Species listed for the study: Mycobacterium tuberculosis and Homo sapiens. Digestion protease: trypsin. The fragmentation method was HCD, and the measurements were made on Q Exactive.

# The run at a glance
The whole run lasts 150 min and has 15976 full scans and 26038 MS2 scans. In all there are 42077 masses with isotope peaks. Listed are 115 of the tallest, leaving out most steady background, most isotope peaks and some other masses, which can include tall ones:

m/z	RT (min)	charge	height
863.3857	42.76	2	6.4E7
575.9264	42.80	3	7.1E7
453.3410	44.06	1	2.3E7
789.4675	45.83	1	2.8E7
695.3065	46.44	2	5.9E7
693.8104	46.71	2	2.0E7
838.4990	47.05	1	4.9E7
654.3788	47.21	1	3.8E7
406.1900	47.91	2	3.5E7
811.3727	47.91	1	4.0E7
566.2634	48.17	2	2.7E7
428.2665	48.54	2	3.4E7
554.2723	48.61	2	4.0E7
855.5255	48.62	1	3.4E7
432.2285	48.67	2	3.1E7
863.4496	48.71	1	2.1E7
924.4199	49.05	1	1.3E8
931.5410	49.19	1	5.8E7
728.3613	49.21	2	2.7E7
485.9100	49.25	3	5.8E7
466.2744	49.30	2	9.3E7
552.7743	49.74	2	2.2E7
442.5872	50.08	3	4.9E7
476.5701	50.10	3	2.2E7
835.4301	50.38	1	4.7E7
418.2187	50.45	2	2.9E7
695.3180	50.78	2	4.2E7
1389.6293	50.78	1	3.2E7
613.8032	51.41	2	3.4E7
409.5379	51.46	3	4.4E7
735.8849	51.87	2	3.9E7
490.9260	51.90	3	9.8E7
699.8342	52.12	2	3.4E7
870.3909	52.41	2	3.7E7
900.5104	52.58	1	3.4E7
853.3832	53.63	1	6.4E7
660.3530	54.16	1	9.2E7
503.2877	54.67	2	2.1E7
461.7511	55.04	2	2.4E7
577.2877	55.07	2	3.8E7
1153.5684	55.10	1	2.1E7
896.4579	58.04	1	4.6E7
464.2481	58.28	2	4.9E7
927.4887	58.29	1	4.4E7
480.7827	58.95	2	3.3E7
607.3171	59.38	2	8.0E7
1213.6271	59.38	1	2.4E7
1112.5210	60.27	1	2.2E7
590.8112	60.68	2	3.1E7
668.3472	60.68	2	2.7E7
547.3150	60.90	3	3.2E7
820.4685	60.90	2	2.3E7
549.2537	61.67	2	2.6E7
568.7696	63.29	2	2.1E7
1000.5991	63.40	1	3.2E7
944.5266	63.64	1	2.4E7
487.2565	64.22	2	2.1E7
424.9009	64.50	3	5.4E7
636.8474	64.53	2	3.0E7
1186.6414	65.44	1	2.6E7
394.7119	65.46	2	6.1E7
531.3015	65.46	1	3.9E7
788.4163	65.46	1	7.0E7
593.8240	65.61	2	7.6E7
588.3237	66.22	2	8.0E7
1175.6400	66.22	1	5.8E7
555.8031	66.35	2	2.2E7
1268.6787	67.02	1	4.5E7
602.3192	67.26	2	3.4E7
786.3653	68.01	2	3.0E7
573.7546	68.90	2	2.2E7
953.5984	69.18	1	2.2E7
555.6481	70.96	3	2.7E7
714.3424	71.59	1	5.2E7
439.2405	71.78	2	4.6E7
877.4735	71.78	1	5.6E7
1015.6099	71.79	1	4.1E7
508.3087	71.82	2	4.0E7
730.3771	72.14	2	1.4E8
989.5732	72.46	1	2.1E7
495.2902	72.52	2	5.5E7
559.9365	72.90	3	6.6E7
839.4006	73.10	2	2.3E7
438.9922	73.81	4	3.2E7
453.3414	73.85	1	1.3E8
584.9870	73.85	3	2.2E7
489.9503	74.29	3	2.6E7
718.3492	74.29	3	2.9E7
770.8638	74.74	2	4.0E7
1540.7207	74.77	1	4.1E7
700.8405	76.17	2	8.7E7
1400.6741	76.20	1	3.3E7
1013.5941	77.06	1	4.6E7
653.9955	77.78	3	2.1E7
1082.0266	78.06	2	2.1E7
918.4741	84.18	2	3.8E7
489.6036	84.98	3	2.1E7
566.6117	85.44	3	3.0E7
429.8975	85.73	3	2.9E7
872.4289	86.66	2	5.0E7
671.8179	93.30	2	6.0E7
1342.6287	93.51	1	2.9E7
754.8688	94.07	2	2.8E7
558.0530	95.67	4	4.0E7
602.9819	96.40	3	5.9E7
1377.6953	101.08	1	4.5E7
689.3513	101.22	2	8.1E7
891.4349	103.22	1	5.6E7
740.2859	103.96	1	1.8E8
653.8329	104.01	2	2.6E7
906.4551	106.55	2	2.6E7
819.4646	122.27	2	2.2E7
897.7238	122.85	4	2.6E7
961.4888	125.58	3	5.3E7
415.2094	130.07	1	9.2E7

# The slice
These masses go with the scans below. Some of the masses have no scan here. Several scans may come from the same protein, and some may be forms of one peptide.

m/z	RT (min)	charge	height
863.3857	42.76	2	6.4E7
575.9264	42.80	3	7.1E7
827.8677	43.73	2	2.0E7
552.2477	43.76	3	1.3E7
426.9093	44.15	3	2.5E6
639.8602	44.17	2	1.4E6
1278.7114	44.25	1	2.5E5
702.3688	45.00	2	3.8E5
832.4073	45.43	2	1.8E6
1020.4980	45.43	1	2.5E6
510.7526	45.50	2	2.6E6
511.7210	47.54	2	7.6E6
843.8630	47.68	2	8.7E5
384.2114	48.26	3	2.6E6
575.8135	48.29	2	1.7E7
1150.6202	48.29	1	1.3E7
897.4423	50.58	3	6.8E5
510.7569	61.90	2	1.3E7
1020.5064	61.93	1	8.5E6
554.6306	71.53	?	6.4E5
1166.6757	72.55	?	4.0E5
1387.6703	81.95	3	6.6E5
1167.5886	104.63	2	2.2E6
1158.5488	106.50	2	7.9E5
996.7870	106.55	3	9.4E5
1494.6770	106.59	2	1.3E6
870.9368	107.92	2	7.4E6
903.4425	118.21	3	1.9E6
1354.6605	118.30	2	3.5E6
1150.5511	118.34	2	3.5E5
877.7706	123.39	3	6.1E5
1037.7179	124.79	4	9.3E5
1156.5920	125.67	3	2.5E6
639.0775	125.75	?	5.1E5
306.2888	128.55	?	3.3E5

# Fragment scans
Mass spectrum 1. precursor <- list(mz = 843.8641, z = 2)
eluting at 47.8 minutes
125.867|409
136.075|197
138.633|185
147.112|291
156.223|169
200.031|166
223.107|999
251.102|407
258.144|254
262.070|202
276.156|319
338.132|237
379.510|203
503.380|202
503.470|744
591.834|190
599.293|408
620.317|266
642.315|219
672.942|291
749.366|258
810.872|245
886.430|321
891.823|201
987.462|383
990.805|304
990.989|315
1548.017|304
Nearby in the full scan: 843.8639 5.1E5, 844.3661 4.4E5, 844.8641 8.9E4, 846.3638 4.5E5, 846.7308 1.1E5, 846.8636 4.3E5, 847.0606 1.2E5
Assigned peaks:
136.075	imm(Y)
147.112	y1
223.107	a2
251.102	b2
258.144	y2-H2O
276.156	y2
338.132	b3
620.317	y6
749.366	y7
886.430	y8
Candidate: SYSCQVMHEGSTVEK at M+2
How sure: 95%
Close rivals: n/a
Protein: Immunoglobulin lambda-like polypeptide 1 (IGLL1, P15814)

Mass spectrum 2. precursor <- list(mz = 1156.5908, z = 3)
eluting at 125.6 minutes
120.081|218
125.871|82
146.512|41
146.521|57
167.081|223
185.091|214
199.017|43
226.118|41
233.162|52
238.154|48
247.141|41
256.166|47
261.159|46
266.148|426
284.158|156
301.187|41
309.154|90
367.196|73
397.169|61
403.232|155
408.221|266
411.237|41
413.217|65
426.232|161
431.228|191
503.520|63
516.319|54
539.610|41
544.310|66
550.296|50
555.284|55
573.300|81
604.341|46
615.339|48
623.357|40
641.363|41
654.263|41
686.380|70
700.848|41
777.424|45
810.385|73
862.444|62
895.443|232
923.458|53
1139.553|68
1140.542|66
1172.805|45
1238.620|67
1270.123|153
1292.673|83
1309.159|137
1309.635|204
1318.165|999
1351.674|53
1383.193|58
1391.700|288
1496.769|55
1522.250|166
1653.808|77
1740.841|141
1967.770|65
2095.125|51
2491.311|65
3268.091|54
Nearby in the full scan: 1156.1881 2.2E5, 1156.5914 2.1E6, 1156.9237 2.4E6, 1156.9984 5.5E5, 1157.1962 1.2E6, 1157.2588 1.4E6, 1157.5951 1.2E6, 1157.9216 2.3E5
Assigned peaks:
120.081	imm(F)
167.081	internal-PS-H2O
185.091	internal-PS
233.162	internal-FI-CO
247.141	internal-VF
261.159	internal-FI
266.148	internal-PSV-H2O
284.158	internal-PSV
309.154	b4-H2O
397.169	internal-PPSD
408.221	b5-H2O
426.232	b5
431.228	internal-PSVF
544.310	internal-PSVFI
555.284	b6-H2O
573.300	b6
654.263	internal-PPSDEQ
686.380	b7
810.385	y6
923.458	y7
1139.553	y9
1238.620	y10
1309.159	y24-H2O++
1309.635	y24-NH3++
1318.165	y24++
1383.193	y25-NH3++
1391.700	y25++
1653.808	y15
1740.841	y16
Candidate: AAPSVFIFPPSDEQLKSGTASVVCLLNNFYPR
How sure: 90%
Close rivals: n/a
Protein: Immunoglobulin kappa light chain (P0DOX7) (or a close relative)

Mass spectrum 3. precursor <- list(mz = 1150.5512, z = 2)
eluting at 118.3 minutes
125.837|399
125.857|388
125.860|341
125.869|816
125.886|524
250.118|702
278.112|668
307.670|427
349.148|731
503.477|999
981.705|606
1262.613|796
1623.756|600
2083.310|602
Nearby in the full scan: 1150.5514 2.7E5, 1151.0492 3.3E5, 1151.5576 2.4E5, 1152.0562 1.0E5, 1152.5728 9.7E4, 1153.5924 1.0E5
Assigned peaks:
250.118	a2
278.112	b2
349.148	b3
1262.613	y10
1623.756	y13
Candidate: NYAEAKDVFLGMFLYEYAR
How sure: 60%
Close rivals: n/a
Protein: Albumin (ALB, P02768), if the peptide is right

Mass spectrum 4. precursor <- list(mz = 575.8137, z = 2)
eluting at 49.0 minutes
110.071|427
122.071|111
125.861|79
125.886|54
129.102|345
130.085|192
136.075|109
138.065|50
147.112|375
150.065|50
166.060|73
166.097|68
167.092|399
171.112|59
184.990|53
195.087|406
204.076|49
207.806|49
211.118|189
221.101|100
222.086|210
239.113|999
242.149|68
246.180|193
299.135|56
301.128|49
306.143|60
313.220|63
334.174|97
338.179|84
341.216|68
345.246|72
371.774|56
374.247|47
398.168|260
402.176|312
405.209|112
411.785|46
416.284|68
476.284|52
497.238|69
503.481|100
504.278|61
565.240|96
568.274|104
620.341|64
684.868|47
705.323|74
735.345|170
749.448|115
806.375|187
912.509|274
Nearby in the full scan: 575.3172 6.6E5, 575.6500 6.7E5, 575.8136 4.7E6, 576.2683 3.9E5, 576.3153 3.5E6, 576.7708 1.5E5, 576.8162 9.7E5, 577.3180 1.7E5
Assigned peaks:
110.071	imm(H)
129.102	y1-H2O
130.085	y1-NH3
136.075	imm(Y)
147.112	y1
171.112	internal-AV
211.118	a2
221.101	b2-H2O
239.113	b2
242.149	internal-AVA
246.180	y2
301.128	internal-HY
334.174	internal-YAV
341.216	internal-AVAV
345.246	y3
398.168	internal-YYA
402.176	b3
405.209	internal-YAVA
416.284	y4
497.238	internal-YYAV
565.240	b4
735.345	b6
749.448	y7
806.375	b7
912.509	y8
Candidate: THYYAVAVVK
How sure: 99%
Close rivals: n/a
Protein: Lactotransferrin (LTF, P02788)

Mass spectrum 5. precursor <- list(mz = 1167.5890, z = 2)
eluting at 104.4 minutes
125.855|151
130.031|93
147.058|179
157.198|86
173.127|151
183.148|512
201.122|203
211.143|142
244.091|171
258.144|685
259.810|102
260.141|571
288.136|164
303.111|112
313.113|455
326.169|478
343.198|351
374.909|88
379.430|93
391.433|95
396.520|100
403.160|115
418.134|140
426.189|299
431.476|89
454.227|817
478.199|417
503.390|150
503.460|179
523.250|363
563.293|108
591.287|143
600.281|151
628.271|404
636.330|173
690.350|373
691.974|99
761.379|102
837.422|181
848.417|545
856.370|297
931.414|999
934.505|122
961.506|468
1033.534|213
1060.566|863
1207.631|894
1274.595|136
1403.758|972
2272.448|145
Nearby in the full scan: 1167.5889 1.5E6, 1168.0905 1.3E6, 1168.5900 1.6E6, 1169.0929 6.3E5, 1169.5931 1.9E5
Assigned peaks:
173.127	a2
183.148	internal-LP-CO
201.122	b2
211.143	internal-LP
244.091	internal-EN
258.144	b3
260.141	internal-C[Propionamide]I-CO
288.136	internal-C[Propionamide]I
303.111	internal-QC[Propionamide]
326.169	internal-PID
403.160	internal-C[Propionamide]ID
418.134	internal-DQC[Propionamide]
454.227	internal-LPEN
478.199	y4
591.287	internal-PENHI
628.271	internal-PIDQC[Propionamide]
690.350	internal-PENHIV
848.417	b8
931.414	y8
961.506	b9
1060.566	b10
1207.631	b11
1274.595	y11
1403.758	b13
Candidate: SLGLPENHIVFPVPIDQC[Propionamide]IDG
How sure: 30%
Close rivals: n/a
Protein: Neutrophil gelatinase-associated lipocalin (LCN2, P80188), if the peptide is right

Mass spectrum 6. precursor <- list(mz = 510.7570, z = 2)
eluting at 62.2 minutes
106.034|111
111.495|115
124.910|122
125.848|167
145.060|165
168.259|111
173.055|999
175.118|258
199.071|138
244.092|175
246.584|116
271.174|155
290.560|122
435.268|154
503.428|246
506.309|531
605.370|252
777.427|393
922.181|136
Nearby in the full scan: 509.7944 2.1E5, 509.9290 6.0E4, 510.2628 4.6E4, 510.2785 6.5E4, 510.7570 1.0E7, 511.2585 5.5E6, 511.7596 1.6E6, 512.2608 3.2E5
Assigned peaks:
145.060	a2
173.055	b2
175.118	y1
244.092	b3
271.174	y2-NH3
435.268	y3
506.309	y4
605.370	y5
777.427	y7
Candidate: DGAGDVAFIR
How sure: 99%
Close rivals: n/a
Protein: Lactotransferrin (LTF, P02788)

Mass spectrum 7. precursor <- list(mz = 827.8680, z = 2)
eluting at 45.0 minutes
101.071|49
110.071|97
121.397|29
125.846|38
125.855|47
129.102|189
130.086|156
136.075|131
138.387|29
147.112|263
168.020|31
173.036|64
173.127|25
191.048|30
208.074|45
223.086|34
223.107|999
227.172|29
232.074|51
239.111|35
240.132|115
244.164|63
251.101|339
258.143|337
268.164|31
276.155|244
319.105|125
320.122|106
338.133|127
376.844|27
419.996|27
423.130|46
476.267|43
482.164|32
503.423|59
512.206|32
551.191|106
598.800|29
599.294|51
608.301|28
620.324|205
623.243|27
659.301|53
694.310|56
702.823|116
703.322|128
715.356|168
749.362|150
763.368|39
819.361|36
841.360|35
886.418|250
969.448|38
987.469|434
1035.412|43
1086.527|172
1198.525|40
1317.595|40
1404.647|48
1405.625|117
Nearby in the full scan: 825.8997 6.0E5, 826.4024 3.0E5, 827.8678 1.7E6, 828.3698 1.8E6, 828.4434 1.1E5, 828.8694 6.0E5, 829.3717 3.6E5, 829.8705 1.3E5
Assigned peaks:
101.071	imm(Q)
110.071	imm(H)
129.102	y1-H2O
130.086	y1-NH3
136.075	imm(Y)
147.112	y1
173.036	internal-SC-H2O
191.048	internal-SC
223.107	a2
232.074	internal-CQ
239.111	internal-TH
251.101	b2
258.143	y2-H2O
276.155	y2
319.105	internal-SCQ
320.122	b3-H2O
338.133	b3
423.130	b4-H2O
476.267	y4
482.164	internal-YSCQ
551.191	b5-H2O
598.800	y11-H2O++
599.294	y11-NH3++
620.324	y6
659.301	y12++
694.310	y13-NH3++
702.823	y13++
703.322	y13++ isotope
749.362	y7
819.361	precursor-NH3++
886.418	y8
969.448	y9-H2O
987.469	y9
1035.412	b9
1086.527	y10
1317.595	y12
1404.647	y13
Candidate: SYSCQVTHEGSTVEK
How sure: 99%
Close rivals: n/a
Protein: Immunoglobulin lambda constant 2 (IGLC2, P0DOY2) (or a close relative)

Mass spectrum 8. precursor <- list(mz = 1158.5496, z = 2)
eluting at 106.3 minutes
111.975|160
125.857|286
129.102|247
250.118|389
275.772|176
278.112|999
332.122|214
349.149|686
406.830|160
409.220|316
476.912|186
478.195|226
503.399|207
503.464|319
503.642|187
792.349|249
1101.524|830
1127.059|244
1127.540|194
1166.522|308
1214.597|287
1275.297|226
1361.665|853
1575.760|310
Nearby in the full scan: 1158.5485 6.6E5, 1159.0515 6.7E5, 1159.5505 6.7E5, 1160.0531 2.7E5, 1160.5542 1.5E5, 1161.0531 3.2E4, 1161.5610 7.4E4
Assigned peaks:
250.118	a2
278.112	b2
332.122	b3-NH3
349.149	b3
409.220	y3
478.195	b4
792.349	b7
1101.524	y18++
Candidate: NYAEAKDVFLGM[Oxidation]FLYEYAR
How sure: 90%
Close rivals: n/a
Protein: Albumin (ALB, P02768)

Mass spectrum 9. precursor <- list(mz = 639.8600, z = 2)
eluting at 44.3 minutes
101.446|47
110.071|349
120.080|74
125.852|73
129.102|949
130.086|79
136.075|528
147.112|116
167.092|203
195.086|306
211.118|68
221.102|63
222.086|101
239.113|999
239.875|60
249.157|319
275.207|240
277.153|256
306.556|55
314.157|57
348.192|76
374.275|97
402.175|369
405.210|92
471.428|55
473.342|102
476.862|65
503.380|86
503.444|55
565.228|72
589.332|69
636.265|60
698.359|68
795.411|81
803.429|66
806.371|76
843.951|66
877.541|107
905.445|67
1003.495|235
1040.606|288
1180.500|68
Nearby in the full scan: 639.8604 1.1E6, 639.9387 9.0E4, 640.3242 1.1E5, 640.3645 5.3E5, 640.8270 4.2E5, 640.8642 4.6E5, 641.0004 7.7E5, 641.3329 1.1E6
Compared with scan 4, this peptide measures about 128.09 Da heavier. The peaks in common include scan 4's b2, b3, b4, b7 and y1. Moved by the same mass: that scan's y2 to 374.275 (y3 here), y3 to 473.342 (y4 here), y7 to 877.541 (y8 here), y8 to 1040.606 (y9 here).
Assigned peaks:
110.071	imm(H)
129.102	y1-H2O
130.086	y1-NH3
136.075	imm(Y)
147.112	y1
211.118	a2
221.102	b2-H2O
239.113	b2
275.207	y2
374.275	y3
402.175	b3
405.210	internal-YAVA
473.342	y4
565.228	b4
589.332	y10++
636.265	b5
806.371	b7
877.541	y8
905.445	b8
1040.606	y9
Candidate: THYYAVAVVKK
How sure: 99%
Close rivals: n/a
Protein: Lactotransferrin (LTF, P02788)

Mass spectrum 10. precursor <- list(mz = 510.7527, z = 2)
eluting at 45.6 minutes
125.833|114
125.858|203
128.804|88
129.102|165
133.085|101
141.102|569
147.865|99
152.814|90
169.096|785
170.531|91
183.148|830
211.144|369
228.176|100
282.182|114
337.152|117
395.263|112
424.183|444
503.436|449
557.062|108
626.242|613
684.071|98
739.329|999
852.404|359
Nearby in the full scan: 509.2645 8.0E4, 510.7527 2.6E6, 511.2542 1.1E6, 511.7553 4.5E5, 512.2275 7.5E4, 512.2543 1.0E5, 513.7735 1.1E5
Assigned peaks:
129.102	y1-H2O
141.102	a2
169.096	b2
183.148	internal-PI-CO
211.144	internal-PI
282.182	b3
337.152	y3
395.263	b4
424.183	y4
626.242	y6
739.329	y7
852.404	y8
Candidate: APILSDSSCK
How sure: 99%
Close rivals: n/a
Protein: Serine protease 1 (PRSS1, P00760, Bos taurus), a common contaminant

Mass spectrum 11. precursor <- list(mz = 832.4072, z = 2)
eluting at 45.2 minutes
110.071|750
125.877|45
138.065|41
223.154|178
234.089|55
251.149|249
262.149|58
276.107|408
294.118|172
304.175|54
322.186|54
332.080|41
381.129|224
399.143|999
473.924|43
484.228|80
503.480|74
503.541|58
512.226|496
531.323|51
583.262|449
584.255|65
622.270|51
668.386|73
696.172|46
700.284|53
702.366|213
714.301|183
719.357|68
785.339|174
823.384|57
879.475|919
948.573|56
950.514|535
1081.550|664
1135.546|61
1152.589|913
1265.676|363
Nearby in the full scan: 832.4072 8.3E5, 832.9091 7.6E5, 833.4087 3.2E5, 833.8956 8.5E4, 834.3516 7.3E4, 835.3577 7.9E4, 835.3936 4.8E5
Assigned peaks:
110.071	imm(H)
223.154	internal-HL-CO
234.089	a2
251.149	internal-HL
262.149	y2
322.186	internal-HLA
381.129	b3-H2O
399.143	b3
484.228	a4
512.226	b4
531.323	y5
583.262	b5
668.386	y6
714.301	b6
785.339	b7
879.475	y8
950.514	y9
1081.550	y10
1152.589	y11
1265.676	y12
Candidate: SC[Propionamide]HLAMAPNHAVVSR
How sure: 70%
Close rivals: n/a
Protein: Lactotransferrin (LTF, P02788), if the peptide is right

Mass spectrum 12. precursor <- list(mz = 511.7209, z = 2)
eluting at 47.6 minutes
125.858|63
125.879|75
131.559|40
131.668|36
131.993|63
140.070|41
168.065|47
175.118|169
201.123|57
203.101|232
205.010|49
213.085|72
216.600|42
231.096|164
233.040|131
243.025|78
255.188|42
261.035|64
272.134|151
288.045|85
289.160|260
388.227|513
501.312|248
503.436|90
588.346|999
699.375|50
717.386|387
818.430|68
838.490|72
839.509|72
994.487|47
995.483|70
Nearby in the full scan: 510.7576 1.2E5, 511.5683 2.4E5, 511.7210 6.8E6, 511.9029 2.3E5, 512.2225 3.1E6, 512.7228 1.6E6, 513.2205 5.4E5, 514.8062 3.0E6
Assigned peaks:
175.118	y1
272.134	y2-NH3
289.160	y2
388.227	y3
Candidate: DCMGEVVNR
How sure: 30%
Close rivals: n/a
Protein: Inositol polyphosphate 4-phosphatase type II (INPP4B, O15327), if the peptide is right

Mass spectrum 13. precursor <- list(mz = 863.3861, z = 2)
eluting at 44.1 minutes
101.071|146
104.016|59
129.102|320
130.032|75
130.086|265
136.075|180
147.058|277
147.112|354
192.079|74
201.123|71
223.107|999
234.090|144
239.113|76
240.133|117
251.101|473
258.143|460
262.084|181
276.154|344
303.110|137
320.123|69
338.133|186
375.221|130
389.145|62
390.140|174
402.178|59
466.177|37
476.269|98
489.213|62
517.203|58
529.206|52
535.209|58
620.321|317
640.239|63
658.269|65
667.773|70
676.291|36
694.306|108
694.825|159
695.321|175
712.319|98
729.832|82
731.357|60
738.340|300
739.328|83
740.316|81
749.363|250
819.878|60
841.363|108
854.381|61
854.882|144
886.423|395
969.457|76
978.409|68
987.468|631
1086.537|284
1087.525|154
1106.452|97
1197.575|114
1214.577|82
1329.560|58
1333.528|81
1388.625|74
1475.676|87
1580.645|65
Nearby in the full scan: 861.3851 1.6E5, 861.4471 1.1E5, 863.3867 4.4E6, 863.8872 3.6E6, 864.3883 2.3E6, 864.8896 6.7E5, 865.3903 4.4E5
Assigned peaks: none made
Candidate: not identified

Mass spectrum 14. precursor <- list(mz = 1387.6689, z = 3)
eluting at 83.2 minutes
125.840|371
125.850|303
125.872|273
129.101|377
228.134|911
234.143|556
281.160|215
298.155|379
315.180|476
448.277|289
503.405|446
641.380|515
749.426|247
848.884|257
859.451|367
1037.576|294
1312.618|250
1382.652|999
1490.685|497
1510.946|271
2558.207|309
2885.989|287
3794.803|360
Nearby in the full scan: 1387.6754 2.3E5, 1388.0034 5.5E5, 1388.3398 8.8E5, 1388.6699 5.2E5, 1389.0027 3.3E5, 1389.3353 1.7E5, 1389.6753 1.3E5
Assigned peaks:
129.101	y1-H2O
228.134	b2
234.143	y2
448.277	y4
641.380	b5
749.426	y7
859.451	y16++
Candidate: VQWKVDNALQSGNSQESVTEQDSKDSTYSLSSTLTLSK
How sure: 60%
Close rivals: n/a
Protein: Immunoglobulin kappa light chain (P0DOX7) (or a close relative), if the peptide is right

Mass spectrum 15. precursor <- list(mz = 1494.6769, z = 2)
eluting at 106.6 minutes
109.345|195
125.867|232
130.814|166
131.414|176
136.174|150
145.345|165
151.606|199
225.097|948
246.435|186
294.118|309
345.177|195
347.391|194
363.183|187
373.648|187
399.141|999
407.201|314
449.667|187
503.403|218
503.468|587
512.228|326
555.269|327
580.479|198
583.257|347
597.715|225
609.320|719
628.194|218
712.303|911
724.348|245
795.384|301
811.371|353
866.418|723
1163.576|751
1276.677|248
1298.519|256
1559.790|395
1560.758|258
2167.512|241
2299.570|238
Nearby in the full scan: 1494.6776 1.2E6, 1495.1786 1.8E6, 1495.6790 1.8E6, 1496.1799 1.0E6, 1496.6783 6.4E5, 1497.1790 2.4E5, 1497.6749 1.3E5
Assigned peaks:
225.097	b2
345.177	y3-H2O
363.183	y3
399.141	b3
512.228	b4
555.269	a5
583.257	b5
609.320	y5
712.303	b6
724.348	y6
795.384	y7
811.371	b7
866.418	y8
1163.576	y11
1276.677	y12
1298.519	b11
1559.790	y15
Candidate: SHC[Propionamide]IAEVENDEMPADLPSLAADFVESK
How sure: 90%
Close rivals: n/a
Protein: Albumin (ALB, P02768)

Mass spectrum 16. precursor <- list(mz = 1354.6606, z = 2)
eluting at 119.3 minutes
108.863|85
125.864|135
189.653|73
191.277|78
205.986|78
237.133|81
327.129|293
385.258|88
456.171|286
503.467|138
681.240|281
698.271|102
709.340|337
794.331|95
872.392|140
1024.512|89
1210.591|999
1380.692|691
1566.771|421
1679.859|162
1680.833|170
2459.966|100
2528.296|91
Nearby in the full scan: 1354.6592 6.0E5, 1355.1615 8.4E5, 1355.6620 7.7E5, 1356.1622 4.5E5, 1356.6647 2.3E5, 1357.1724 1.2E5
Assigned peaks:
327.129	internal-PDN
456.171	internal-PDNE
698.271	internal-PDNEQN
709.340	y5
872.392	y6
1210.591	y9
1380.692	y11
1566.771	y12
1679.859	y13
Candidate: FAPDNEQNILWGLPLQYGWQYR
How sure: 90%
Close rivals: n/a
Protein: Protein LEG1 homolog (LEG1, Q6P5S2)

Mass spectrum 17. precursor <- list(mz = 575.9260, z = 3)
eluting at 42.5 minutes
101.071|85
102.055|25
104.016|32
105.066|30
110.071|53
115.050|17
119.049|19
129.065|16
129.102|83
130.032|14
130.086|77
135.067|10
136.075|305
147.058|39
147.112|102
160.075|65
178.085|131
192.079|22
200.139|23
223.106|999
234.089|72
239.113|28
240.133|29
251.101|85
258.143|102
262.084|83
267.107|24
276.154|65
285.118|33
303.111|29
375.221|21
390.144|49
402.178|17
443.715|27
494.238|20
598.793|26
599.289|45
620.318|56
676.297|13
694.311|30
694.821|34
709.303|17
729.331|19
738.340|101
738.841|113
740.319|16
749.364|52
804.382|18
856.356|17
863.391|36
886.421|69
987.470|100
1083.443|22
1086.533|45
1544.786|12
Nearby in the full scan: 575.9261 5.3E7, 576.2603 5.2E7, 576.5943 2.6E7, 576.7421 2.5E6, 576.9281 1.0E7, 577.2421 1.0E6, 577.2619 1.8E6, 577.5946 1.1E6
Relative to scan 7, this peptide measures about 71.03 Da heavier. Shared peaks include that scan's b2, y1, y2, y6, y7, y8, y9 and y10. Moved by the same mass, divided by the ion's charge: that scan's y12++ to 694.821, y13++ to 738.340.
Assigned peaks:
101.071	imm(Q)
102.055	imm(E)
110.071	imm(H)
129.102	y1-H2O
130.086	y1-NH3
136.075	imm(Y)
147.112	y1
223.106	a2
234.089	internal-SC[Propionamide]-CO
239.113	internal-TH
251.101	b2
258.143	y2-H2O
262.084	internal-SC[Propionamide]
267.107	internal-HE
276.154	y2
303.111	internal-C[Propionamide]Q
375.221	y3
390.144	internal-SC[Propionamide]Q
402.178	internal-C[Propionamide]QV
443.715	y8++
494.238	y9++
598.793	y11-H2O++
599.289	y11-NH3++
620.318	y6
694.821	y12++
729.331	y13-H2O++
738.340	y13++
738.841	y13++ isotope
749.364	y7
863.391	precursor++
886.421	y8
987.470	y9
1086.533	y10
Candidate: SYSC[Propionamide]QVTHEGSTVEK
How sure: 75%
Close rivals: n/a
Protein: Immunoglobulin lambda constant 2 (IGLC2, P0DOY2) (or a close relative), if the peptide is right

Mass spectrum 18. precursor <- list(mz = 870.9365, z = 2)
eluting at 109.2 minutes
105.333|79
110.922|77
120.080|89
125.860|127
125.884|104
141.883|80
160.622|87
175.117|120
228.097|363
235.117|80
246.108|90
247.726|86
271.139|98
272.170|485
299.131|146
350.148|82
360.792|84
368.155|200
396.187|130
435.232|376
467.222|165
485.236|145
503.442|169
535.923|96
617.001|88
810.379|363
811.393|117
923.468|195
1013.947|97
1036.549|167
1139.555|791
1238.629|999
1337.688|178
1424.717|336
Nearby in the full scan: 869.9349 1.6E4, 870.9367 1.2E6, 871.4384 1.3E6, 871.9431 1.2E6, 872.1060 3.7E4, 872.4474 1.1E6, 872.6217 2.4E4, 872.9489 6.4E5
Relative to scan 2, this peptide measures about 1726.89 Da lighter. Shared peaks include that scan's y6, y7, y9 and y10.
Assigned peaks:
120.080	imm(F)
175.117	y1
228.097	b3-H2O
246.108	b3
272.170	y2
299.131	b4-H2O
435.232	y3
485.236	b6-H2O
810.379	y6
923.468	y7
1036.549	y8
1139.555	y9
1238.629	y10
1337.688	y11
1424.717	y12
Candidate: SGTASVVCLLNNFYPR
How sure: 99%
Close rivals: n/a
Protein: Immunoglobulin kappa light chain (P0DOX7) (or a close relative)

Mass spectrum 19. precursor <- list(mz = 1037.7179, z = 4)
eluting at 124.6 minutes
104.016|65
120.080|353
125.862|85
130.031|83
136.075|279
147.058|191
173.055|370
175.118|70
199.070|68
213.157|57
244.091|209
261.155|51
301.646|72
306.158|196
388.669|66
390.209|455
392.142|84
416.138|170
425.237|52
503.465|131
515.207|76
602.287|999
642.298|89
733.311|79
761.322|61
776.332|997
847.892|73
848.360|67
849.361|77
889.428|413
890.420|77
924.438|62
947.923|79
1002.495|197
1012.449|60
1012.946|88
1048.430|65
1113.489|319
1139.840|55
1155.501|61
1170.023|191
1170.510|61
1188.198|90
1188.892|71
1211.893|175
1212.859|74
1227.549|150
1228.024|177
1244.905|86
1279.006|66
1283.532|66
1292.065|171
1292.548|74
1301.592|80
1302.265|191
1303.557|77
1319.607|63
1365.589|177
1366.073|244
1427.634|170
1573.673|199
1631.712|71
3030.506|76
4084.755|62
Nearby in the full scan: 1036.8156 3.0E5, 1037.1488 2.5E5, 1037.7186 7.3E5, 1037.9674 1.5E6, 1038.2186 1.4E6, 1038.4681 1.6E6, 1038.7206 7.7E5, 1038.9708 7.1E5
Relative to scan 6, this peptide measures about 3127.34 Da heavier. Shared peaks include that scan's b2, b3 and y1.
Assigned peaks:
120.080	imm(F)
136.075	imm(Y)
173.055	b2
175.118	y1
244.091	b3
301.646	y5++
388.669	y6++
390.209	y3
392.142	internal-FED
416.138	b5
515.207	b6
602.287	y5
733.311	b8
761.322	y12-NH3++
776.332	y6
847.892	b16++
889.428	y7
947.923	y15++
1002.495	b10
1012.449	y16++
1012.946	y16++ isotope
1113.489	y18++
1170.023	y19++
1188.198	y29+++
1211.893	y30+++
1227.549	b23++
1244.905	y31+++
1283.532	y21-NH3++
1292.065	y21++
1301.592	b13-H2O
1302.265	y33+++
1319.607	b13
1365.589	y22++
1427.634	b26++
1573.673	b28++
Candidate: DGAGDVAFIRESTVFEDLSDEAERDEYELLC[Propionamide]PDNTR
How sure: 90%
Close rivals: n/a
Protein: Lactotransferrin (LTF, P02788)

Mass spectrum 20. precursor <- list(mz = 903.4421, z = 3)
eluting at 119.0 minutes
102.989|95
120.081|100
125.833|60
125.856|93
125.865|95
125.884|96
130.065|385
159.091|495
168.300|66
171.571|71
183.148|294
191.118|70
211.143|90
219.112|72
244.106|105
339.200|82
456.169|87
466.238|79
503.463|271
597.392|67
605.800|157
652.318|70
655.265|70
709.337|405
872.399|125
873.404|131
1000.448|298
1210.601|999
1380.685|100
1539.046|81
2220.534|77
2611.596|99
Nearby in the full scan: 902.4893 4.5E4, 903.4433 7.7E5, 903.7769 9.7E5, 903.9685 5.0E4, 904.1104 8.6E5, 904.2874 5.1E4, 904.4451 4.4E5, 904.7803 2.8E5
Same neutral mass as scan 16, at another charge and at about the same time. Recurring here: that scan's y5, y6, y9 and y11.
Assigned peaks:
120.081	imm(F)
159.091	imm(W)
183.148	internal-LP-CO
191.118	a2
211.143	internal-LP
219.112	b2
244.106	internal-WG
339.200	internal-PLQ
456.169	internal-PDNE
466.238	y3
605.800	y9++
652.318	y4
709.337	y5
872.399	y6
873.404	y6 isotope
1000.448	y7
1210.601	y9
1380.685	y11
Candidate: FAPDNEQNILWGLPLQYGWQYR
How sure: 90%
Close rivals: n/a
Protein: Protein LEG1 homolog (LEG1, Q6P5S2)

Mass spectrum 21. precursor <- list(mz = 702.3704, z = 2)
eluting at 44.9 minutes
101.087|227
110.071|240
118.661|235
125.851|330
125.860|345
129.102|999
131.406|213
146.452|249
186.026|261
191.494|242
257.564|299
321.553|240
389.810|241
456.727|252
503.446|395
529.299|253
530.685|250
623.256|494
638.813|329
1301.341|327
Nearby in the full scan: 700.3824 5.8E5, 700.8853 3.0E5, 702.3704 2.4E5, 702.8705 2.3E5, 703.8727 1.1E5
Assigned peaks:
129.102	y1-H2O
529.299	y5
Candidate: KQKVEMELPGDK at M+2
How sure: 55%
Close rivals: n/a
Protein: Maltase-glucoamylase (MGAM, O43451), if the peptide is right

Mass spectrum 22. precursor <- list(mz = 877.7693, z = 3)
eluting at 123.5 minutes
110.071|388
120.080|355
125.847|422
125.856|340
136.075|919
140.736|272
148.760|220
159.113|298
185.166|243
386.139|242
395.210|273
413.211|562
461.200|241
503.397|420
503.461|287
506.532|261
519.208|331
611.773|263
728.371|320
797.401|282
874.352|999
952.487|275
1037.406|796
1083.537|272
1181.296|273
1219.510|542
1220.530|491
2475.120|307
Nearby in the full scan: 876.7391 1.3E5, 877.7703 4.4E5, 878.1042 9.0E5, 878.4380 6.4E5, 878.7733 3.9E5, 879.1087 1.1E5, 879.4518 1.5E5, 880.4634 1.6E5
Assigned peaks:
110.071	imm(H)
136.075	imm(Y)
413.211	y3
519.208	b8++
728.371	y6
874.352	b7
952.487	y8-NH3
1037.406	b8
1219.510	b10-H2O
Candidate: RMPC[Propionamide]AEDYLSVVLNQLCVLHEK
How sure: 35%
Close rivals: n/a
Protein: Albumin (ALB, P02768), if the peptide is right

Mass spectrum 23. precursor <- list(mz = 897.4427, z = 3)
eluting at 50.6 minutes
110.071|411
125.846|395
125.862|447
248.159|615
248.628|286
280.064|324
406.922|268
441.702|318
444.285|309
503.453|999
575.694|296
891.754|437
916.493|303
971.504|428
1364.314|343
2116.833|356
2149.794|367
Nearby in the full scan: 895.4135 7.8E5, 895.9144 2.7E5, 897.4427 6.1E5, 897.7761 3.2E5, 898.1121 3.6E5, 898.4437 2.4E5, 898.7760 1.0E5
Assigned peaks:
110.071	imm(H)
248.159	y2
444.285	y4
891.754	precursor-NH3+++
916.493	y9
971.504	b8
Candidate: ADYEKHKVYACEVTHQGLSSPVTK
How sure: 60%
Close rivals: n/a
Protein: Immunoglobulin kappa light chain (P0DOX7) (or a close relative), if the peptide is right

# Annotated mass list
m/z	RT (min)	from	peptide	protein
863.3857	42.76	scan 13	unlabelled	-
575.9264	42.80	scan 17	SYSC[Propionamide]QVTHEGSTVEK (uncertain)	IGLC2 (or a close relative), if the peptide is right
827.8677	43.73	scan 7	SYSCQVTHEGSTVEK	IGLC2 (or a close relative)
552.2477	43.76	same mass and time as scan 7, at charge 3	SYSCQVTHEGSTVEK	IGLC2 (or a close relative)
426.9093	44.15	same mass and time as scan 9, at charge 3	THYYAVAVVKK	LTF
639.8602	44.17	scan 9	THYYAVAVVKK	LTF
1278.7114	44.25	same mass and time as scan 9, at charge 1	THYYAVAVVKK	LTF
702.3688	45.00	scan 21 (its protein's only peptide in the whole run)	KQKVEMELPGDK at M+2 (uncertain)	MGAM, if the peptide is right (rests on one peptide)
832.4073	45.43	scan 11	SC[Propionamide]HLAMAPNHAVVSR (uncertain)	LTF, if the peptide is right
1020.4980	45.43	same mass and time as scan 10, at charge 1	APILSDSSCK	PRSS1 of Bos taurus, a contaminant
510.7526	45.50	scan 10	APILSDSSCK	PRSS1 of Bos taurus, a contaminant
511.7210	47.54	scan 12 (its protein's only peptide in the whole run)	DCMGEVVNR (only a guess)	INPP4B, if the peptide is right (rests on one peptide)
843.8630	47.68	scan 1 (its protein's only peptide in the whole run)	SYSCQVMHEGSTVEK at M+2	IGLL1 (rests on one peptide)
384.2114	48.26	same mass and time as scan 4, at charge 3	THYYAVAVVK	LTF
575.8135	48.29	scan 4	THYYAVAVVK	LTF
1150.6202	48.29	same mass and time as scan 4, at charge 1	THYYAVAVVK	LTF
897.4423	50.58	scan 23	ADYEKHKVYACEVTHQGLSSPVTK (uncertain)	Immunoglobulin kappa light chain (P0DOX7) (or a close relative), if the peptide is right
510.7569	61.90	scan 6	DGAGDVAFIR	LTF
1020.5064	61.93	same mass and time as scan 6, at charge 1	DGAGDVAFIR	LTF
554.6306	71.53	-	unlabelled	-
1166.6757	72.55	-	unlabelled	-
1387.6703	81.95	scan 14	VQWKVDNALQSGNSQESVTEQDSKDSTYSLSSTLTLSK (uncertain)	Immunoglobulin kappa light chain (P0DOX7) (or a close relative), if the peptide is right
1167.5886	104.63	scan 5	SLGLPENHIVFPVPIDQC[Propionamide]IDG (only a guess)	LCN2, if the peptide is right
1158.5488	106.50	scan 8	NYAEAKDVFLGM[Oxidation]FLYEYAR	ALB
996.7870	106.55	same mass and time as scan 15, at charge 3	SHC[Propionamide]IAEVENDEMPADLPSLAADFVESK	ALB
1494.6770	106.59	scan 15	SHC[Propionamide]IAEVENDEMPADLPSLAADFVESK	ALB
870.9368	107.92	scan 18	SGTASVVCLLNNFYPR	Immunoglobulin kappa light chain (P0DOX7) (or a close relative)
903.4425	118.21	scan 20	FAPDNEQNILWGLPLQYGWQYR	LEG1
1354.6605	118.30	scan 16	FAPDNEQNILWGLPLQYGWQYR	LEG1
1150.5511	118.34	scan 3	NYAEAKDVFLGMFLYEYAR (uncertain)	ALB, if the peptide is right
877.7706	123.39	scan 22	RMPC[Propionamide]AEDYLSVVLNQLCVLHEK (only a guess)	ALB, if the peptide is right
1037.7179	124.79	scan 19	DGAGDVAFIRESTVFEDLSDEAERDEYELLC[Propionamide]PDNTR	LTF
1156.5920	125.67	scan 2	AAPSVFIFPPSDEQLKSGTASVVCLLNNFYPR	Immunoglobulin kappa light chain (P0DOX7) (or a close relative)
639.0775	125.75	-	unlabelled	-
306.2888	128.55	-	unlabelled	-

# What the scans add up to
- Scans 2 and 18: 2 peptides of Immunoglobulin kappa light chain (P0DOX7). These scans cover residues 111-142 of its 214 residues. Each could also come from a close relative. Scans 14 and 23 may belong here too.
- Scans 4, 6, 9 and 19: 4 peptides of Lactotransferrin (LTF, P02788). These scans cover residues 109-119 and 220-255 of its 710 residues. Scan 11 may belong here too.
- Scans 8 and 15: 2 peptides of Albumin (ALB, P02768). These scans cover residues 311-337 and 342-360 of its 609 residues. Scans 3 and 22 may belong here too.